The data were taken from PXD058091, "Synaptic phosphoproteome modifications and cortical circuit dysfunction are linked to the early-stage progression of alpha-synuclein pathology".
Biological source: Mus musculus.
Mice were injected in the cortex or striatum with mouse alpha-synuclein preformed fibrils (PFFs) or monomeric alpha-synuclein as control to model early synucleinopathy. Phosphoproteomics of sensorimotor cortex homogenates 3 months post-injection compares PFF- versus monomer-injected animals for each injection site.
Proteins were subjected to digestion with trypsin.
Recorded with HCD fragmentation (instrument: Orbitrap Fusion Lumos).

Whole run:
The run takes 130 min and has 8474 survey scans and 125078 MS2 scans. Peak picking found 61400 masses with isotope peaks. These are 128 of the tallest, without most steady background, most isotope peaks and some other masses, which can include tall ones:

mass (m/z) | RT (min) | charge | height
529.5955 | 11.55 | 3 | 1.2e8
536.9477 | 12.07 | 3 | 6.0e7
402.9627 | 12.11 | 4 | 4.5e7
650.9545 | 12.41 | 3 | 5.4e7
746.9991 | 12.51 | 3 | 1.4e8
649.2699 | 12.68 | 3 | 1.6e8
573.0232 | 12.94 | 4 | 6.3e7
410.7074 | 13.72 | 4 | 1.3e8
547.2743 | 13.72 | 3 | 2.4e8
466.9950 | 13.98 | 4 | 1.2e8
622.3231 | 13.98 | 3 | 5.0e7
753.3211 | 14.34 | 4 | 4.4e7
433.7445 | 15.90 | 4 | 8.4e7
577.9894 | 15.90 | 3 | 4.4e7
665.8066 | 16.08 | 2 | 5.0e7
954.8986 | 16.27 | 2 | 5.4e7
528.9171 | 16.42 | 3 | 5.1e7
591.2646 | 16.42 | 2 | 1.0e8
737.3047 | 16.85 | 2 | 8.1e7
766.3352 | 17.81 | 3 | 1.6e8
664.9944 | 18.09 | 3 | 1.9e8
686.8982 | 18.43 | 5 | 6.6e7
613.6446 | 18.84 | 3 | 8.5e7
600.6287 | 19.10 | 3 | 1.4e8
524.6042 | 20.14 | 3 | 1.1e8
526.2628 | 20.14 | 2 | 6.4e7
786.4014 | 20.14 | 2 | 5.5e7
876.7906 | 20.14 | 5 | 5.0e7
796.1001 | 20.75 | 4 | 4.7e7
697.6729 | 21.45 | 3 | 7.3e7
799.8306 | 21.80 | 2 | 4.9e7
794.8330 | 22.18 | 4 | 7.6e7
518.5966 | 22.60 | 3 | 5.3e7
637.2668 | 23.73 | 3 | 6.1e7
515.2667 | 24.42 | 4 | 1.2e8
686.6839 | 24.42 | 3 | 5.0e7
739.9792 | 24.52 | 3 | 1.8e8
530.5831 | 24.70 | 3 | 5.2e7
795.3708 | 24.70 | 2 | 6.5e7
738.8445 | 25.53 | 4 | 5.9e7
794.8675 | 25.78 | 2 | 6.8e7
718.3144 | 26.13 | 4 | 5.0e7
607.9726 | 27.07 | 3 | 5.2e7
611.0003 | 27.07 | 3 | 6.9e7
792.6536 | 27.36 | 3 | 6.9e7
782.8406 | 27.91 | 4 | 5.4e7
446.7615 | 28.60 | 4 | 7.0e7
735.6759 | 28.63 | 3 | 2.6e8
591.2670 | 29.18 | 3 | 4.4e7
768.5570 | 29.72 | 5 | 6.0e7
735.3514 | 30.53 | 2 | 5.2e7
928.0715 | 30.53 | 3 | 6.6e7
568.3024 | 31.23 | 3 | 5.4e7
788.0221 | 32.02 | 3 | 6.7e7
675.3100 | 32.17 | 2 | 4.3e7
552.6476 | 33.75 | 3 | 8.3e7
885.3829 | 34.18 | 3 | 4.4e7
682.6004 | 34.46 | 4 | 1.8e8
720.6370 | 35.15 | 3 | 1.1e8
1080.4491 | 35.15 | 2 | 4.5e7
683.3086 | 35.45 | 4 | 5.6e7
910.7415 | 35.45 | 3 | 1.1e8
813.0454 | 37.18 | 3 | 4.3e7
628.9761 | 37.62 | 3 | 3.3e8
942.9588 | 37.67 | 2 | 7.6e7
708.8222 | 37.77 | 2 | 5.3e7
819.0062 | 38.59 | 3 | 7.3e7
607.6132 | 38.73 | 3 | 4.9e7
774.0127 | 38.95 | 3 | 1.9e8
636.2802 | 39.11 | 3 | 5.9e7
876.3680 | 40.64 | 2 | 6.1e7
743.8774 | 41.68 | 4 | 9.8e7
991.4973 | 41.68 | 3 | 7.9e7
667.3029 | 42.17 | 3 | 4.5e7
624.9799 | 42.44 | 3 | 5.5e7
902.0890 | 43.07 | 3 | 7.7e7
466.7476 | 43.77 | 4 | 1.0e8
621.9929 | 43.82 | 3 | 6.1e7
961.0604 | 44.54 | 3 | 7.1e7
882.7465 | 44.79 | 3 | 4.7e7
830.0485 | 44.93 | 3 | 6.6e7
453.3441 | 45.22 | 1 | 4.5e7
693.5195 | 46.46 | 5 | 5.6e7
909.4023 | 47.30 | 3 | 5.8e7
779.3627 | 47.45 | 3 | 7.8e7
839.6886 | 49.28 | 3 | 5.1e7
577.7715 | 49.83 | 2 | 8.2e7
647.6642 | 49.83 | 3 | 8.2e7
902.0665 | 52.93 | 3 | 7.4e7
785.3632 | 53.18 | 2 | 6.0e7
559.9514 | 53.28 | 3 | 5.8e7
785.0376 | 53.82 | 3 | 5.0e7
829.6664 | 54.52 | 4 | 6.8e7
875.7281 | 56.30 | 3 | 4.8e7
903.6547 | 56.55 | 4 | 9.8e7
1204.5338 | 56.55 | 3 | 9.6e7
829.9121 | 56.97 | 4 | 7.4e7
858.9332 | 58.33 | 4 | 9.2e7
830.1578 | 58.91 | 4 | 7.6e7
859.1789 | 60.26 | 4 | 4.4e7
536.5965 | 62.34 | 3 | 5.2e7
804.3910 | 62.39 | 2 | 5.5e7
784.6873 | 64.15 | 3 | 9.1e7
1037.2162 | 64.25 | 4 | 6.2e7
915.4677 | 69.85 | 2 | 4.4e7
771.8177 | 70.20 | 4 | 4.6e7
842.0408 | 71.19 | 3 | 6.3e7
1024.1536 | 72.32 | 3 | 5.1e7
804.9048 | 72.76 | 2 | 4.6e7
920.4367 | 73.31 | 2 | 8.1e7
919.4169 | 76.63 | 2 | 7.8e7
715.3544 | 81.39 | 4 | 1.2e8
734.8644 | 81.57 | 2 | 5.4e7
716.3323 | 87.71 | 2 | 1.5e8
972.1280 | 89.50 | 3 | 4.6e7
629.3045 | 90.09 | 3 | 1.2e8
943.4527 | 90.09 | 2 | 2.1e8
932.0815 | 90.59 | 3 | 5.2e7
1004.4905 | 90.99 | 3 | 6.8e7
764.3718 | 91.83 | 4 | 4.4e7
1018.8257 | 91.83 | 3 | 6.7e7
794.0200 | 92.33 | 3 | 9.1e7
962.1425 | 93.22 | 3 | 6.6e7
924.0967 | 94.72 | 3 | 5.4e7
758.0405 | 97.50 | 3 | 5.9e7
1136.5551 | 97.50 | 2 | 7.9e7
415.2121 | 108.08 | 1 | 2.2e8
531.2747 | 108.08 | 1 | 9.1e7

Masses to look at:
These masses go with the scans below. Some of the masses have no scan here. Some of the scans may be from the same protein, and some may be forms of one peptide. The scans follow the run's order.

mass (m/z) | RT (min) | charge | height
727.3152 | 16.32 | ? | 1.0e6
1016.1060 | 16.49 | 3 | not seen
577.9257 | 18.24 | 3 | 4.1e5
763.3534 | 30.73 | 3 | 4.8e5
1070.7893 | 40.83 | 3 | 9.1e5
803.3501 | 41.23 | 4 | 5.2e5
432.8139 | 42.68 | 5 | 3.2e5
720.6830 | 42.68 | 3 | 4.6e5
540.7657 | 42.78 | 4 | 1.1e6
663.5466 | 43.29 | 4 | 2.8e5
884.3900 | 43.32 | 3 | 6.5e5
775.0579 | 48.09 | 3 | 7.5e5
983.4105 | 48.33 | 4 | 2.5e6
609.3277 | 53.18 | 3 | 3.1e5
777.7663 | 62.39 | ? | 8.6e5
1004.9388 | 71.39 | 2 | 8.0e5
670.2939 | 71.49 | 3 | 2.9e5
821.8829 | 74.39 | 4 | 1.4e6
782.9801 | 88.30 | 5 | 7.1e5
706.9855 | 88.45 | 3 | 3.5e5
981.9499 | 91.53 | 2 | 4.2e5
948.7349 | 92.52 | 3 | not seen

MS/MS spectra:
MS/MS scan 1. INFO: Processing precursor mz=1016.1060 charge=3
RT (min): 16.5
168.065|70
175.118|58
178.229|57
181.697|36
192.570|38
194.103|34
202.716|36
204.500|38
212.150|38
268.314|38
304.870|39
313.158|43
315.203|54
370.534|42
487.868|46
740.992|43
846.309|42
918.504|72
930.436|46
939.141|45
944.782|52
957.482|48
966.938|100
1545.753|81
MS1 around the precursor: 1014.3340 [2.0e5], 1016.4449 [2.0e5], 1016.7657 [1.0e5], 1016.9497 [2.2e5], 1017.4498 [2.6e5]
Candidate peptides: no confident match

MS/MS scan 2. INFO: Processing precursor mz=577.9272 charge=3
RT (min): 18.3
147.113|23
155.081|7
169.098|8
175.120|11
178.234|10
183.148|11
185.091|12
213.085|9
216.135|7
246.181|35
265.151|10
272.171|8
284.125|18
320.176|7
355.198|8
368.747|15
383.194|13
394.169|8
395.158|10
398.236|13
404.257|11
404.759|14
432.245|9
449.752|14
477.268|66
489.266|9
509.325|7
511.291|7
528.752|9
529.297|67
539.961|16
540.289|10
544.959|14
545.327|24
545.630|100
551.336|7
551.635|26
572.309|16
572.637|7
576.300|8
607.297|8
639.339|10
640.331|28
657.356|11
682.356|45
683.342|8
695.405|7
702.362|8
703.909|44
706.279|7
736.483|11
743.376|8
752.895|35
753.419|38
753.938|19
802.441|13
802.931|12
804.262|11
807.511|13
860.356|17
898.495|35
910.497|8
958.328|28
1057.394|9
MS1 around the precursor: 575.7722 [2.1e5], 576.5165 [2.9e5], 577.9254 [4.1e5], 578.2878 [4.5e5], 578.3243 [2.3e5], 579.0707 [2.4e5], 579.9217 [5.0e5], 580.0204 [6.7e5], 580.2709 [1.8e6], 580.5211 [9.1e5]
Candidate peptides:
1) ETGTEHS[Phospho]PGVQPADVK: 60%
2) ET[Phospho]GTEHSPGVQPADVK: 15%
3) ETGT[Phospho]EHSPGVQPADVK: 15%
These differ only in where the modification sits.
From: Mth938 domain-containing protein (Aamdc, Q8R0P4)
Fragment matches (first sequence): 147.113 y1 +K | 246.181 y2 +V | 432.245 y4 +AD | 529.297 y5 +P | 265.151 y5^2+ | 657.356 y6 +Q | 910.497 y9 +PGV | 511.291 y5-H2O | 639.339 y6-H2O | 640.331 y6-NH3 | 320.176 y6-H2O^2+ | 213.085 b2-H2O | 804.262 b7-H2O | 958.328 b9-H2O | 1057.394 b10-H2O | 284.125 int(PAD) | 383.194 int(PADV)

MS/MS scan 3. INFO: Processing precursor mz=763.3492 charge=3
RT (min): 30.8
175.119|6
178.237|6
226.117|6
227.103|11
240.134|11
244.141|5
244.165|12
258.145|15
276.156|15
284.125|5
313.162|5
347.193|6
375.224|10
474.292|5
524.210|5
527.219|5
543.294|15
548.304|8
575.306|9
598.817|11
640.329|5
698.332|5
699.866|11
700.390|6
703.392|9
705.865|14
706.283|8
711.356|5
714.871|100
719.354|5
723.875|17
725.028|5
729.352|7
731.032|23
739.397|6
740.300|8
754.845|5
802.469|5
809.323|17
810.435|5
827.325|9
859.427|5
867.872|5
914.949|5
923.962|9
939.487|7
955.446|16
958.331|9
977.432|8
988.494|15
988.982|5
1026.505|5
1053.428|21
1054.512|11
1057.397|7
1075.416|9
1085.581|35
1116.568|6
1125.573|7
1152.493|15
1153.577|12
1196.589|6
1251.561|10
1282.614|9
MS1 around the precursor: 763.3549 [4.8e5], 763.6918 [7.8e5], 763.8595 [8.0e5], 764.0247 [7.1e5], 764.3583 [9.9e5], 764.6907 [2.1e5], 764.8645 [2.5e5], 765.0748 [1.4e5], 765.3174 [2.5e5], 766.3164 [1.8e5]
Candidate peptides:
1) ETGTEHS[Phospho]PGVQPADVKEVAEK: 70%
2) ETGT[Phospho]EHSPGVQPADVKEVAEK: 10%
3) ET[Phospho]GTEHSPGVQPADVKEVAEK: 10%
These differ only in where the modification sits.
From: Mth938 domain-containing protein (Aamdc, Q8R0P4)
Fragment matches (first sequence): 276.156 y2 +EK | 347.193 y3 +A | 575.306 y5 +EV | 703.392 y6 +K | 802.469 y7 +V | 1085.581 y10 +PAD | 543.294 y10^2+ | 1075.416 b10 | 258.145 y2-H2O | 598.817 y11-NH3^2+ | 958.331 b9-H2O | 977.432 b10-H3PO4 | 1057.397 b10-H2O | 284.125 int(PAD) | 640.329 int(PADVKE)

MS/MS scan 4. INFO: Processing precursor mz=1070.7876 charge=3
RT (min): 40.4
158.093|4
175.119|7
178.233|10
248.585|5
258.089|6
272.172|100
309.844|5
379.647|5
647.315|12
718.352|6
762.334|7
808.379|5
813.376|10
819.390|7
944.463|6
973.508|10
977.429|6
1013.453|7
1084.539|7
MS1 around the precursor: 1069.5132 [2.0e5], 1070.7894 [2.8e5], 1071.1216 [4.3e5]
Candidate peptides:
1) AAKPC[Carbamidomethyl]PTEAS[Phospho]PPAASPSGDSS[Phospho]PPATAPYDPR: 15%
2) AAKPC[Carbamidomethyl]PTEAS[Phospho]PPAAS[Phospho]PSGDSSPPATAPYDPR: 10%
3) AAKPC[Carbamidomethyl]PTEASPPAAS[Phospho]PSGDSS[Phospho]PPATAPYDPR: 10%
4) none of these: 65%
These differ only in where the modification sits.
From: Zinc finger CCCH domain-containing protein 4 (Zc3h4, Q6ZPZ3), if the peptide is right
Fragment matches (first sequence): 175.119 y1 +R | 272.172 y2 +P | 647.315 y5 +PYD | 718.352 y6 +A | 1084.539 y10 | 158.093 y1-NH3 | 258.089 int(PC[Carbamidomethyl])

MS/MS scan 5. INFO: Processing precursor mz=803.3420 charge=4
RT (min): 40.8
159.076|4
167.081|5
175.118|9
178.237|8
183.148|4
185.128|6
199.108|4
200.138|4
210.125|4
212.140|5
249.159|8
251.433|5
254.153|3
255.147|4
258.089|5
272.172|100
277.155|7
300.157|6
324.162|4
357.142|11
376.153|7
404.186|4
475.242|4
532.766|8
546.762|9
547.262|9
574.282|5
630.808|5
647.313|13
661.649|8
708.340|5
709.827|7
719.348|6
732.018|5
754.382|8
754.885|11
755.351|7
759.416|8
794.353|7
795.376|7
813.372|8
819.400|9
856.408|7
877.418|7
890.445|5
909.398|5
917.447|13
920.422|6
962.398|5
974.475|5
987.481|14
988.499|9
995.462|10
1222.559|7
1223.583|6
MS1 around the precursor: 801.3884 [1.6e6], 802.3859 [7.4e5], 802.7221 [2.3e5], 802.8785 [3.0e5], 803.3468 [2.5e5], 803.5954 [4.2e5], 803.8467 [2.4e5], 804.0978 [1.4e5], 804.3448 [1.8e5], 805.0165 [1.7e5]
Candidate peptides:
1) AAKPC[Carbamidomethyl]PTEAS[Phospho]PPAAS[Phospho]PSGDSSPPATAPYDPR: 30%
2) AAKPC[Carbamidomethyl]PTEAS[Phospho]PPAASPSGDSS[Phospho]PPATAPYDPR: 30%
3) AAKPC[Carbamidomethyl]PTEAS[Phospho]PPAASPSGDS[Phospho]SPPATAPYDPR: 10%
4) AAKPC[Carbamidomethyl]PTEAS[Phospho]PPAASPS[Phospho]GDSSPPATAPYDPR: 10%
5) none of these: 20%
These differ only in where the modification sits.
From: Zinc finger CCCH domain-containing protein 4 (Zc3h4, Q6ZPZ3), if the peptide is right
Fragment matches (first sequence): 175.118 y1 +R | 272.172 y2 +P | 647.313 y5 +PYD | 324.162 y5^2+ | 819.400 y7 +TA | 890.445 y8 +A | 987.481 y9 +P | 962.398 y19^2+ | 255.147 y2-NH3 | 254.153 b3-NH3 | 708.340 b7-H2O | 909.398 b9-NH3 | 995.462 b10-H3PO4 | 546.762 b11-H3PO4^2+ | 630.808 b13-H3PO4^2+ | 199.108 int(PT) | 200.138 int(AK) | 258.089 int(PC[Carbamidomethyl]) | 357.142 int(PSGD) | 376.153 int(PYD) | 547.262 b11-H3PO4^2+ M+1

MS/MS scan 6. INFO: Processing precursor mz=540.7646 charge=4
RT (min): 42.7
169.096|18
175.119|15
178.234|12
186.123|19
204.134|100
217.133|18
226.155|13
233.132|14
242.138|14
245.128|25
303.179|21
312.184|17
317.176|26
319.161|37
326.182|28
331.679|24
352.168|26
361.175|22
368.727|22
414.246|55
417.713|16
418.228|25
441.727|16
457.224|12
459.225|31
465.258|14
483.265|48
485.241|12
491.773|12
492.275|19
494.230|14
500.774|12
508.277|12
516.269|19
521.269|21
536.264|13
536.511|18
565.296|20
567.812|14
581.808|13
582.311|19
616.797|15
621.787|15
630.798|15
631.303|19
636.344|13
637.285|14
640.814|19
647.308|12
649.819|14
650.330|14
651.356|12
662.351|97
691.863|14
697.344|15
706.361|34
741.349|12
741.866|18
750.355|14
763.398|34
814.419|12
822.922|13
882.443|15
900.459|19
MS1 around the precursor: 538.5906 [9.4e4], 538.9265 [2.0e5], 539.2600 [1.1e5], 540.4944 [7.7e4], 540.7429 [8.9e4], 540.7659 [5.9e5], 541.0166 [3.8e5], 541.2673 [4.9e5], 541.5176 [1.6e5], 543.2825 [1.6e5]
Candidate peptides:
1) ERKS[Phospho]PAINFHHTPFVDGK: 98%
From: Janus kinase and microtubule-interacting protein 3 (Jakmip3, Q5DTN8)
Fragment matches: 204.134 y2 +GK | 319.161 y3 +D | 418.228 y4 +V | 565.296 y5 +F | 662.351 y6 +P | 331.679 y6^2+ | 763.398 y7 +T | 900.459 y8 +H | 649.819 y11^2+ +NFH | 706.361 y12^2+ +I | 414.246 b3 +ERK | 630.798 b10^2+ | 186.123 y2-H2O | 882.443 y8-H2O | 441.727 y8-H2O^2+ | 640.814 y11-H2O^2+ | 483.265 b4-H3PO4 | 242.138 b4-H3PO4^2+ | 651.356 b6-H3PO4 | 326.182 b6-H3PO4^2+ | 581.808 b10-H3PO4^2+ | 621.787 b10-H2O^2+ | 650.330 b11-H3PO4^2+ | 822.922 b14-H3PO4^2+ | 516.269 parent-H3PO4^4+ | 536.264 parent-H2O^4+ | 536.511 parent-NH3^4+ | 169.096 int(PA) | 217.133 int(PF-CO) | 245.128 int(PF) | 459.225 int(PFVD) | 631.303 b10^2+ M+1

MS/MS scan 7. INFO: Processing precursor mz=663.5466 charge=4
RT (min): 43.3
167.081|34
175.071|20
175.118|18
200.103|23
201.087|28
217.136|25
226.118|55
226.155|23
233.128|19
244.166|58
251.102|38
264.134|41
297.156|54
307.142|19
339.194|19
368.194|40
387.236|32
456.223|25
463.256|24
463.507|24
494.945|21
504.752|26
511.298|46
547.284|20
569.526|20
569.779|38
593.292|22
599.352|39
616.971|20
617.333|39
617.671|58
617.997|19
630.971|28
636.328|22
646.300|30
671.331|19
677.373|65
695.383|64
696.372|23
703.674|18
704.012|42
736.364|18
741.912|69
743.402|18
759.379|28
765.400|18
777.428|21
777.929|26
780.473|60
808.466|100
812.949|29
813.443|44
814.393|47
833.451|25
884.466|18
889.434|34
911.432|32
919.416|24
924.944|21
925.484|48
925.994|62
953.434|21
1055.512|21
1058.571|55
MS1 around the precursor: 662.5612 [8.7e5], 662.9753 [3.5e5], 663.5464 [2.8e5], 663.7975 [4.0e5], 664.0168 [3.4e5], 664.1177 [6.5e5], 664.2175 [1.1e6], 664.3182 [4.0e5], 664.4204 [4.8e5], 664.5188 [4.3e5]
Candidate peptides:
1) DY[Phospho]SPPYAPSHQQYSSSHNAPLPK: 20%
2) DYSPPY[Phospho]APSHQQYSSSHNAPLPK: 20%
3) DYS[Phospho]PPYAPSHQQYSSSHNAPLPK: 10%
4) DYSPPYAPSHQQY[Phospho]SSSHNAPLPK: 5%
5) none of these: 45%
These differ only in where the modification sits.
From: Zinc finger CCCH domain-containing protein 4 (Zc3h4, Q6ZPZ3), if the peptide is right
Fragment matches (first sequence): 244.166 y2 +PK | 889.434 y16^2+ | 593.292 y16^3+ | 616.971 y17^3+ +A | 671.331 y18^3+ +Y | 703.674 y19^3+ +P | 226.155 y2-H2O | 704.012 y19^3+ M+1

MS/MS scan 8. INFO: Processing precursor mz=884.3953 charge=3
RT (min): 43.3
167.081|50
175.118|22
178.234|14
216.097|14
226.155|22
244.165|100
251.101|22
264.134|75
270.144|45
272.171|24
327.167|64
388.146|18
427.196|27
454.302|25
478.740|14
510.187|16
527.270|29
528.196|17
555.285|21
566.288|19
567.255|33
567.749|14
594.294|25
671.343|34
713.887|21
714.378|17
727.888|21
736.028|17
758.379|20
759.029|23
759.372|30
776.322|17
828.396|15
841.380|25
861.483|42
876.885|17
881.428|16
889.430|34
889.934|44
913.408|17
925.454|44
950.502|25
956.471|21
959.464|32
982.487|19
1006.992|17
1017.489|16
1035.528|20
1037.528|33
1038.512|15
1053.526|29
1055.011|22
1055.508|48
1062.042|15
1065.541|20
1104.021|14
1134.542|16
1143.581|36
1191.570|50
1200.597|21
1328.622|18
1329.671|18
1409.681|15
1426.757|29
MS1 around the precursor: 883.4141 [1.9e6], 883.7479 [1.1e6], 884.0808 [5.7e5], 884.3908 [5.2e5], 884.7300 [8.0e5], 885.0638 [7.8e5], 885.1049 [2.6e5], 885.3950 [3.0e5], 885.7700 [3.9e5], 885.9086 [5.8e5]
Candidate peptides:
1) DYS[Phospho]PPYAPSHQQYSSSHNAPLPK: 80%
2) DY[Phospho]SPPYAPSHQQYSSSHNAPLPK: 10%
These differ only in where the modification sits.
From: Zinc finger CCCH domain-containing protein 4 (Zc3h4, Q6ZPZ3)
Fragment matches (first sequence): 244.165 y2 +PK | 454.302 y4 +PL | 950.502 y9 | 1037.528 y10 +S | 1200.597 y11 +Y | 889.430 y16^2+ | 1055.011 y19^2+ +PYA | 736.028 y20^3+ +P | 226.155 y2-H2O | 776.322 b7-H3PO4 | 251.101 a2 | 889.934 y16^2+ M+1 | 1055.508 y19^2+ M+1

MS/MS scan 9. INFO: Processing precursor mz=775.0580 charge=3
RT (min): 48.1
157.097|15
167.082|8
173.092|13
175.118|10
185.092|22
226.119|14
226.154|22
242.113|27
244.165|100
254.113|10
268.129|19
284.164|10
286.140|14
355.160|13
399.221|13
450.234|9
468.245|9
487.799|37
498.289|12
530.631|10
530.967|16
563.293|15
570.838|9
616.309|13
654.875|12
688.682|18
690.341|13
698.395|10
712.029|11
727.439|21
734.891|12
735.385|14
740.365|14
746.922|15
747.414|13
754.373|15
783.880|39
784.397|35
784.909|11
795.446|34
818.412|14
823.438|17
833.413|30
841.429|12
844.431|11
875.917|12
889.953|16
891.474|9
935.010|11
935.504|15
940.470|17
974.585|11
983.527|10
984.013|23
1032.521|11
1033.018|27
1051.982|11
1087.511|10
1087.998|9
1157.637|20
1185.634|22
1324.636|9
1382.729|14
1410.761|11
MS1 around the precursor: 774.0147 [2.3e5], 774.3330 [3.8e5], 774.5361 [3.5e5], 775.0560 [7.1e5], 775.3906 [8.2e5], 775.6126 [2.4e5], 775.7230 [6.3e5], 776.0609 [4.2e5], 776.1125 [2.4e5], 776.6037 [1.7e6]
Candidate peptides:
1) ATSPSTLVSTGPSSRS[Phospho]PATTLPK: 50%
2) ATSPSTLVSTGPSS[Phospho]RSPATTLPK: 15%
3) ATSPSTLVST[Phospho]GPSSRSPATTLPK: 10%
4) ATSPSTLVSTGPS[Phospho]SRSPATTLPK: 10%
5) none of these: 15%
These differ only in where the modification sits.
From: Microtubule-associated protein 4 (Map4, P27546)
Fragment matches (first sequence): 244.165 y2 +PK | 727.439 y7 | 740.365 y14^2+ | 783.880 y15^2+ +S | 833.413 y16^2+ +V | 889.953 y17^2+ +L | 940.470 y18^2+ +T | 1032.521 y20^2+ +PS | 688.682 y20^3+ | 173.092 b2 +AT | 844.431 b9 | 226.154 y2-H2O | 734.891 y15-H3PO4^2+ | 935.010 y19-H3PO4^2+ | 983.527 y20-H3PO4^2+ | 242.113 b3-H2O | 268.129 int(TSP-H2O) | 286.140 int(TSP) | 399.221 int(PSTL) | 498.289 int(PSTLV) | 935.504 y19-H3PO4^2+ M+1

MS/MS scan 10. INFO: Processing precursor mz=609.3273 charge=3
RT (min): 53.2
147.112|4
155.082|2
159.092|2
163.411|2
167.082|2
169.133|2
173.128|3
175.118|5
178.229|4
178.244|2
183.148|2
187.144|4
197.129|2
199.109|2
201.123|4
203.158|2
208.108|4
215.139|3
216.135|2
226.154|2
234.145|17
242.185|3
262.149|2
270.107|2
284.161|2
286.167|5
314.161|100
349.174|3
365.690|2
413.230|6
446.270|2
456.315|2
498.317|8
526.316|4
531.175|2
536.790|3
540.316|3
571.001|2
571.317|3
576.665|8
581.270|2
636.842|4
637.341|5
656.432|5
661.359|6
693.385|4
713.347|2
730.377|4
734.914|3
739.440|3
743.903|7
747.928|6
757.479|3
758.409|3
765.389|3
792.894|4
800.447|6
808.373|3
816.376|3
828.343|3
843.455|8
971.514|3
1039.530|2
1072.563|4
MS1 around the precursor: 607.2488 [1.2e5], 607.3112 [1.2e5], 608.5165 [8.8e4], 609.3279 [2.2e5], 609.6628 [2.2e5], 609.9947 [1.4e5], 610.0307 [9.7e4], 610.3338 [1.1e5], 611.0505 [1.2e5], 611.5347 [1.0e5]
Candidate peptides:
1) KLTISLTQLS[Phospho]PSKDSK: 98%
From: Formin-1 (Fmn1, Q05860)
Fragment matches: 147.112 y1 +K | 234.145 y2 +S | 349.174 y3 +D | 828.343 y7 | 792.894 y14^2+ | 242.185 b2 +KL | 456.315 b4 +TI | 656.432 b6 +SL | 757.479 b7 +T | 216.135 y2-H2O | 730.377 y7-H3PO4 | 365.690 y7-H3PO4^2+ | 843.455 y8-H3PO4 | 971.514 y9-H3PO4 | 1072.563 y10-H3PO4 | 536.790 y10-H3PO4^2+ | 636.842 y12-H3PO4^2+ | 693.385 y13-H3PO4^2+ | 743.903 y14-H3PO4^2+ | 800.447 y15-H3PO4^2+ | 526.316 b5-NH3 | 747.928 b14-H3PO4^2+ | 576.665 parent-H3PO4^3+ | 637.341 y12-H3PO4^2+ M+1

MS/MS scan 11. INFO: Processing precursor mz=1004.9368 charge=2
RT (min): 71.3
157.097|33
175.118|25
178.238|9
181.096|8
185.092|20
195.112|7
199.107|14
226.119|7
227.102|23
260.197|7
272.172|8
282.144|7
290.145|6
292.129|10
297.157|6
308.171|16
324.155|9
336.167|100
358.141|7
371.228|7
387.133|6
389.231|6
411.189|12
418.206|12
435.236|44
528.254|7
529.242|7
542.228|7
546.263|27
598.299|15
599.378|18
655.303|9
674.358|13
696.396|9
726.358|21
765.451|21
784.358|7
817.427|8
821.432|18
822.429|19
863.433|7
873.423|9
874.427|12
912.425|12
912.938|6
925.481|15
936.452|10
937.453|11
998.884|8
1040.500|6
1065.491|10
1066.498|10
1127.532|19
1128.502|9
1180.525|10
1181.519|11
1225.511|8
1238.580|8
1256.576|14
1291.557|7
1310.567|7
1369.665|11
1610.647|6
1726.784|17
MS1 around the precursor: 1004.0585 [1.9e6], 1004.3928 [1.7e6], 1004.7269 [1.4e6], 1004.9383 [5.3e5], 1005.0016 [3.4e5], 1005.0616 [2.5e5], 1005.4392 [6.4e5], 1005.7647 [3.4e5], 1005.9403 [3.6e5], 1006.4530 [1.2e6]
Candidate peptides:
1) SPPEMLESDC[Carbamidomethyl]PS[Phospho]PLELK: 99%
From: Dual specificity calcium/calmodulin-dependent 3',5'-cyclic nucleotide phosphodiesterase 1B (Pde1b, Q01065)
Fragment matches: 260.197 y2 +LK | 599.378 y5 +PLE | 863.433 y7 +PS[Phospho] | 1225.511 y10 +SDC[Carbamidomethyl] | 185.092 b2 +SP | 282.144 b3 +P | 411.189 b4 +E | 542.228 b5 +M | 655.303 b6 +L | 784.358 b7 +E | 371.228 y3-H2O | 765.451 y7-H3PO4 | 925.481 y8-H3PO4 | 1040.500 y9-H3PO4 | 1127.532 y10-H3PO4 | 1256.576 y11-H3PO4 | 1369.665 y12-H3PO4 | 1726.784 y15-H3PO4 | 912.425 y16-H3PO4^2+ | 157.097 a2 | 324.155 int(PPE) | 358.141 int(PEM)

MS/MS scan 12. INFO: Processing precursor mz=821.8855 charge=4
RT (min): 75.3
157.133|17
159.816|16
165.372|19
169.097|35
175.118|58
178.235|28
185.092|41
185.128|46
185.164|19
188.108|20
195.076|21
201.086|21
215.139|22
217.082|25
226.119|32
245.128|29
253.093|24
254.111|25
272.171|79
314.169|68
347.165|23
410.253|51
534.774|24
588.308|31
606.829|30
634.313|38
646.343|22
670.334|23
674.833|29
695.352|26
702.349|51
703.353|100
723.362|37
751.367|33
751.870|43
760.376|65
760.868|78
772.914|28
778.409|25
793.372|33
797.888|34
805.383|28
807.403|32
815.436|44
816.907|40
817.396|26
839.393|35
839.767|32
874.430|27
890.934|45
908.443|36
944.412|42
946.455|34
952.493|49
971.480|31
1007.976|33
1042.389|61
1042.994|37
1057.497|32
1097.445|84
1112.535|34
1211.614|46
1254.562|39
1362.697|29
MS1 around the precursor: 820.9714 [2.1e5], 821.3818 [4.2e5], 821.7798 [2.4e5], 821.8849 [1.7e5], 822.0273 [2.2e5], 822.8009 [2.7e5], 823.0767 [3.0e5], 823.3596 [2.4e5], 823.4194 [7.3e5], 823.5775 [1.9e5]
Candidate peptides:
1) SPS[Phospho]PISTLSHLAGSAGRTDDDAPSLHSETAAR: 50%
2) SPSPISTLS[Phospho]HLAGSAGRTDDDAPSLHSETAAR: 20%
3) SPSPIS[Phospho]TLSHLAGSAGRTDDDAPSLHSETAAR: 5%
4) none of these: 25%
These differ only in where the modification sits.
From: Metabotropic glutamate receptor 5 (Grm5, Q3UVX5), if the peptide is right
Fragment matches (first sequence): 175.118 y1 +R | 634.313 y6 | 971.480 y9 +SLH | 534.774 y10^2+ +P | 793.372 y15^2+ | 1042.994 y21^2+ | 908.443 y27^3+ | 185.092 b2 +SP | 254.111 b3-H3PO4 | 723.362 b16-H3PO4^2+ | 817.396 parent-H2O^4+

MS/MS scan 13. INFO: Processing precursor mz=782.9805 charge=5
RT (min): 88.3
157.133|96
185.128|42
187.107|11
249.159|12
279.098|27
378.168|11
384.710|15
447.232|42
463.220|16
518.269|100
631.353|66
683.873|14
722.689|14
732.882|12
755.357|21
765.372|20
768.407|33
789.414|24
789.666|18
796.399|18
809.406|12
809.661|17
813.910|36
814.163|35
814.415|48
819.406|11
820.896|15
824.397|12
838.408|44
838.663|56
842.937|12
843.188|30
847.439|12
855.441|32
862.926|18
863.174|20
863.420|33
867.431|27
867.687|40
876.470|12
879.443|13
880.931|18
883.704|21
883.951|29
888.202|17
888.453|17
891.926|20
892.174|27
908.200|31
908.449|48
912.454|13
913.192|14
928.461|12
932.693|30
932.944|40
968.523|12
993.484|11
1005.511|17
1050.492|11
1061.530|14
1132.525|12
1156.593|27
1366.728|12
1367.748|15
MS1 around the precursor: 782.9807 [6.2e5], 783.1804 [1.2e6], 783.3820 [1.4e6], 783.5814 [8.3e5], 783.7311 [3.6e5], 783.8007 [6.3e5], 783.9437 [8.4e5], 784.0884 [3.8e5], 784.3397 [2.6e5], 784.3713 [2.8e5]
Candidate peptides:
1) ALYDVAEAEERFPAAARPRS[Phospho]PS[Phospho]PISTLSHLAGSAGR: 90%
From: Metabotropic glutamate receptor 5 (Grm5, Q3UVX5)
Fragment matches: 447.232 y5 | 518.269 y6 +A | 631.353 y7 +L | 768.407 y8 +H | 384.710 y8^2+ | 855.441 y9 +S | 968.523 y10 +L | 1156.593 y12 +ST | 1366.728 y14 +PI | 683.873 y14^2+ | 1050.492 y29^3+ | 185.128 b2 +AL | 463.220 b4 +YD | 838.408 y9-NH3 | 928.461 y18-H3PO4^2+ | 1132.525 b20-NH3^2+ | 157.133 a2 | 378.168 int(YDV)

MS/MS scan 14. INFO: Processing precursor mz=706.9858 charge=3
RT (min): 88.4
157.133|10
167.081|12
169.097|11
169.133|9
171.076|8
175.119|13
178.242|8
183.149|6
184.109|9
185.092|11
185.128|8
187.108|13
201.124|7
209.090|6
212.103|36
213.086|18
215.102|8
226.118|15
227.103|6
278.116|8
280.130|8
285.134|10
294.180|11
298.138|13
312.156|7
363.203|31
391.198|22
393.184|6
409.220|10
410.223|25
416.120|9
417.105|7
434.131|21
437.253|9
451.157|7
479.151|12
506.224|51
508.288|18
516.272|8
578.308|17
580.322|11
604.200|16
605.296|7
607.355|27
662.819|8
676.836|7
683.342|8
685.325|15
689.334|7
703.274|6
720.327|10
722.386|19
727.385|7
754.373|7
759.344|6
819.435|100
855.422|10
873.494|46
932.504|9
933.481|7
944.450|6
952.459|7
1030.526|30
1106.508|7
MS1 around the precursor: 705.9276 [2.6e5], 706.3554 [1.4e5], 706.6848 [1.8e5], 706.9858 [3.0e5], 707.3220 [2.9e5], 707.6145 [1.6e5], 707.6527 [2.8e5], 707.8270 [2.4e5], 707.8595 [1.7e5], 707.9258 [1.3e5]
Candidate peptides:
1) [Gln->pyro-Glu]-QPS[Phospho]LDVDVGDPNPDVVSFR: 99%
From: Dual specificity calcium/calmodulin-dependent 3',5'-cyclic nucleotide phosphodiesterase 1B (Pde1b, Q01065)
Fragment matches: 175.119 y1 +R | 409.220 y3 +SF | 508.288 y4 +V | 607.355 y5 +V | 722.386 y6 +D | 819.435 y7 +P | 410.223 y7^2+ | 933.481 y8 +N | 1030.526 y9 +P | 209.090 b2 +[Gln->pyro-Glu]-QP | 604.200 b5 +S[Phospho]LD | 703.274 b6 +V | 278.116 b3-H3PO4 | 391.198 b4-H3PO4 | 506.224 b5-H3PO4 | 605.296 b6-H3PO4 | 720.327 b7-H3PO4 | 169.097 int(VS-H2O) | 184.109 int(PN-CO) | 185.092 int(DP-CO) | 187.108 int(VS) | 212.103 int(PN) | 213.086 int(DP) | 215.102 int(DV) | 312.156 int(PDV)

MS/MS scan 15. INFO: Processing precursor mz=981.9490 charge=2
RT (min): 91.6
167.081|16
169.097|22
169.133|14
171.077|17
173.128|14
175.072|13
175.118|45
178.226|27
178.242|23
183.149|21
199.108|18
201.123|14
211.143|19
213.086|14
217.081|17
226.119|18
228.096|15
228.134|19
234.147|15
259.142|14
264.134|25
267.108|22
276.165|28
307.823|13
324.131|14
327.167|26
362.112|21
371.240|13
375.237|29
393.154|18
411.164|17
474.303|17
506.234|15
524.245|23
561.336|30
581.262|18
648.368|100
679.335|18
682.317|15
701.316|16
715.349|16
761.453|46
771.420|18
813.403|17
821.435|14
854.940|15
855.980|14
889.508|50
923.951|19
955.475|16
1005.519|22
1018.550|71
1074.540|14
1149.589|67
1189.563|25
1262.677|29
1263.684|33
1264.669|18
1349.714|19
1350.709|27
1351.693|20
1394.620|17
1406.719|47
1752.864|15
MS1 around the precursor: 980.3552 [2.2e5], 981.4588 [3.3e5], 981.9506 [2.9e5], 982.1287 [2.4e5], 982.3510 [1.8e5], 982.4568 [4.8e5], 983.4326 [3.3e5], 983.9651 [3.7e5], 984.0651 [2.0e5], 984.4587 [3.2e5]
Candidate peptides:
1) SSS[Phospho]SQGSLMEQISSVVTR: 50%
2) SSSS[Phospho]QGSLMEQISSVVTR: 35%
3) S[Phospho]SSSQGSLMEQISSVVTR: 5%
These differ only in where the modification sits.
From: Metabotropic glutamate receptor 5 (Grm5, Q3UVX5)
Fragment matches (first sequence): 175.118 y1 +R | 276.165 y2 +T | 375.237 y3 +V | 474.303 y4 +V | 561.336 y5 +S | 648.368 y6 +S | 761.453 y7 +I | 889.508 y8 +Q | 1018.550 y9 +E | 1149.589 y10 +M | 1262.677 y11 +L | 1349.714 y12 +S | 1406.719 y13 +G | 175.072 b2 +SS | 259.142 y2-NH3 | 173.128 int(SL-CO) | 201.123 int(SL) | 1263.684 y11 M+1 | 1350.709 y12 M+1

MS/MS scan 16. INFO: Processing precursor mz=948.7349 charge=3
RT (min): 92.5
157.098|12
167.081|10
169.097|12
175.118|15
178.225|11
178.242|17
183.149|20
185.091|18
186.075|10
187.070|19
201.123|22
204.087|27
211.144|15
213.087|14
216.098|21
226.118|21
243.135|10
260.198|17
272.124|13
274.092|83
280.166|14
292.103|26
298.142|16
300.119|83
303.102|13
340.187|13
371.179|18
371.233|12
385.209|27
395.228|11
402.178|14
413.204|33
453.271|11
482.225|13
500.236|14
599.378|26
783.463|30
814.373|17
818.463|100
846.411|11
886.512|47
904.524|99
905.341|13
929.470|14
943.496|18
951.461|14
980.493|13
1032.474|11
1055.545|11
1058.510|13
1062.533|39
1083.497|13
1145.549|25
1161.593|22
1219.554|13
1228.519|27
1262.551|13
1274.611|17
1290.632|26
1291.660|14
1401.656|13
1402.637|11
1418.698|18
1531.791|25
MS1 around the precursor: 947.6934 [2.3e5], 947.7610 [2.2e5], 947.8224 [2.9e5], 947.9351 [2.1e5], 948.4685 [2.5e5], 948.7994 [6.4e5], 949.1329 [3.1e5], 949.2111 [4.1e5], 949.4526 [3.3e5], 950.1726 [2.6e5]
Candidate peptides:
1) [Acetyl]-MELS[Phospho]PRS[Phospho]PPEMLESDC[Carbamidomethyl]PSPLELK: 90%
From: Dual specificity calcium/calmodulin-dependent 3',5'-cyclic nucleotide phosphodiesterase 1B (Pde1b, Q01065)
Fragment matches: 260.198 y2 +LK | 599.378 y5 +PLE | 783.463 y7 +PS | 943.496 y8 +C[Carbamidomethyl] | 1145.549 y10 +SD | 303.102 b2 +[Acetyl]-ME | 371.233 y3-H2O | 1262.551 y21-H2O^2+ | 1228.519 b10-H3PO4

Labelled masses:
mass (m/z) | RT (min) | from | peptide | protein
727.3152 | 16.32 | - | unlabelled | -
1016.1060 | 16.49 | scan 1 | unlabelled | -
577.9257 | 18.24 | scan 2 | ETGTEHS[Phospho]PGVQPADVK (site uncertain) | Aamdc
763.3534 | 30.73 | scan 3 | ETGTEHS[Phospho]PGVQPADVKEVAEK (site uncertain) | Aamdc
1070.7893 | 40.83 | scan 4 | AAKPC[Carbamidomethyl]PTEAS[Phospho]PPAASPSGDSS[Phospho]PPATAPYDPR (only a guess) | Zc3h4, if the peptide is right
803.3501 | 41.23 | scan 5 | AAKPC[Carbamidomethyl]PTEAS[Phospho]PPAAS[Phospho]PSGDSSPPATAPYDPR (only a guess) | Zc3h4, if the peptide is right
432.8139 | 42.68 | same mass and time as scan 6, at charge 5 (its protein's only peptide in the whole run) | ERKS[Phospho]PAINFHHTPFVDGK | Jakmip3 (rests on one peptide)
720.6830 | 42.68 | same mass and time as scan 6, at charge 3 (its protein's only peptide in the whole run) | ERKS[Phospho]PAINFHHTPFVDGK | Jakmip3 (rests on one peptide)
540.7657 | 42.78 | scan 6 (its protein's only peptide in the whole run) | ERKS[Phospho]PAINFHHTPFVDGK | Jakmip3 (rests on one peptide)
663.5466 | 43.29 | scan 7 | DY[Phospho]SPPYAPSHQQYSSSHNAPLPK (only a guess) | Zc3h4, if the peptide is right
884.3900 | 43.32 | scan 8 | DYS[Phospho]PPYAPSHQQYSSSHNAPLPK (site uncertain) | Zc3h4
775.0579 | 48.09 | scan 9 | ATSPSTLVSTGPSSRS[Phospho]PATTLPK (site uncertain) | Map4
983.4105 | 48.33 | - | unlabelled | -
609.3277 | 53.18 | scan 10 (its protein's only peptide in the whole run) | KLTISLTQLS[Phospho]PSKDSK | Fmn1 (rests on one peptide)
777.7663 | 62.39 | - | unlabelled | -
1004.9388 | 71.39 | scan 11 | SPPEMLESDC[Carbamidomethyl]PS[Phospho]PLELK | Pde1b
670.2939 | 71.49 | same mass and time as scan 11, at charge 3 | SPPEMLESDC[Carbamidomethyl]PS[Phospho]PLELK | Pde1b
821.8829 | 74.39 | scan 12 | SPS[Phospho]PISTLSHLAGSAGRTDDDAPSLHSETAAR (uncertain) | Grm5, if the peptide is right
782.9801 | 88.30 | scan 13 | ALYDVAEAEERFPAAARPRS[Phospho]PS[Phospho]PISTLSHLAGSAGR | Grm5
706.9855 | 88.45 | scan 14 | [Gln->pyro-Glu]-QPS[Phospho]LDVDVGDPNPDVVSFR | Pde1b
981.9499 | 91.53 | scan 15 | SSS[Phospho]SQGSLMEQISSVVTR (site uncertain) | Grm5
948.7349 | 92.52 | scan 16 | [Acetyl]-MELS[Phospho]PRS[Phospho]PPEMLESDC[Carbamidomethyl]PSPLELK | Pde1b

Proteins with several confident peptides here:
- Scans 2 and 3: 2 peptides of Mth938 domain-containing protein (Aamdc, Q8R0P4). These scans cover residues 40-60 of its 122 residues.
- Scans 11, 14 and 16: 3 peptides of Dual specificity calcium/calmodulin-dependent 3',5'-cyclic nucleotide phosphodiesterase 1B (Pde1b, Q01065). These scans cover residues 1-23 and 463-481 of its 535 residues.
- Scans 13 and 15: 2 peptides of Metabotropic glutamate receptor 5 (Grm5, Q3UVX5). These scans cover residues 995-1030 and 1046-1063 of its 1203 residues. Scan 12 may belong here too.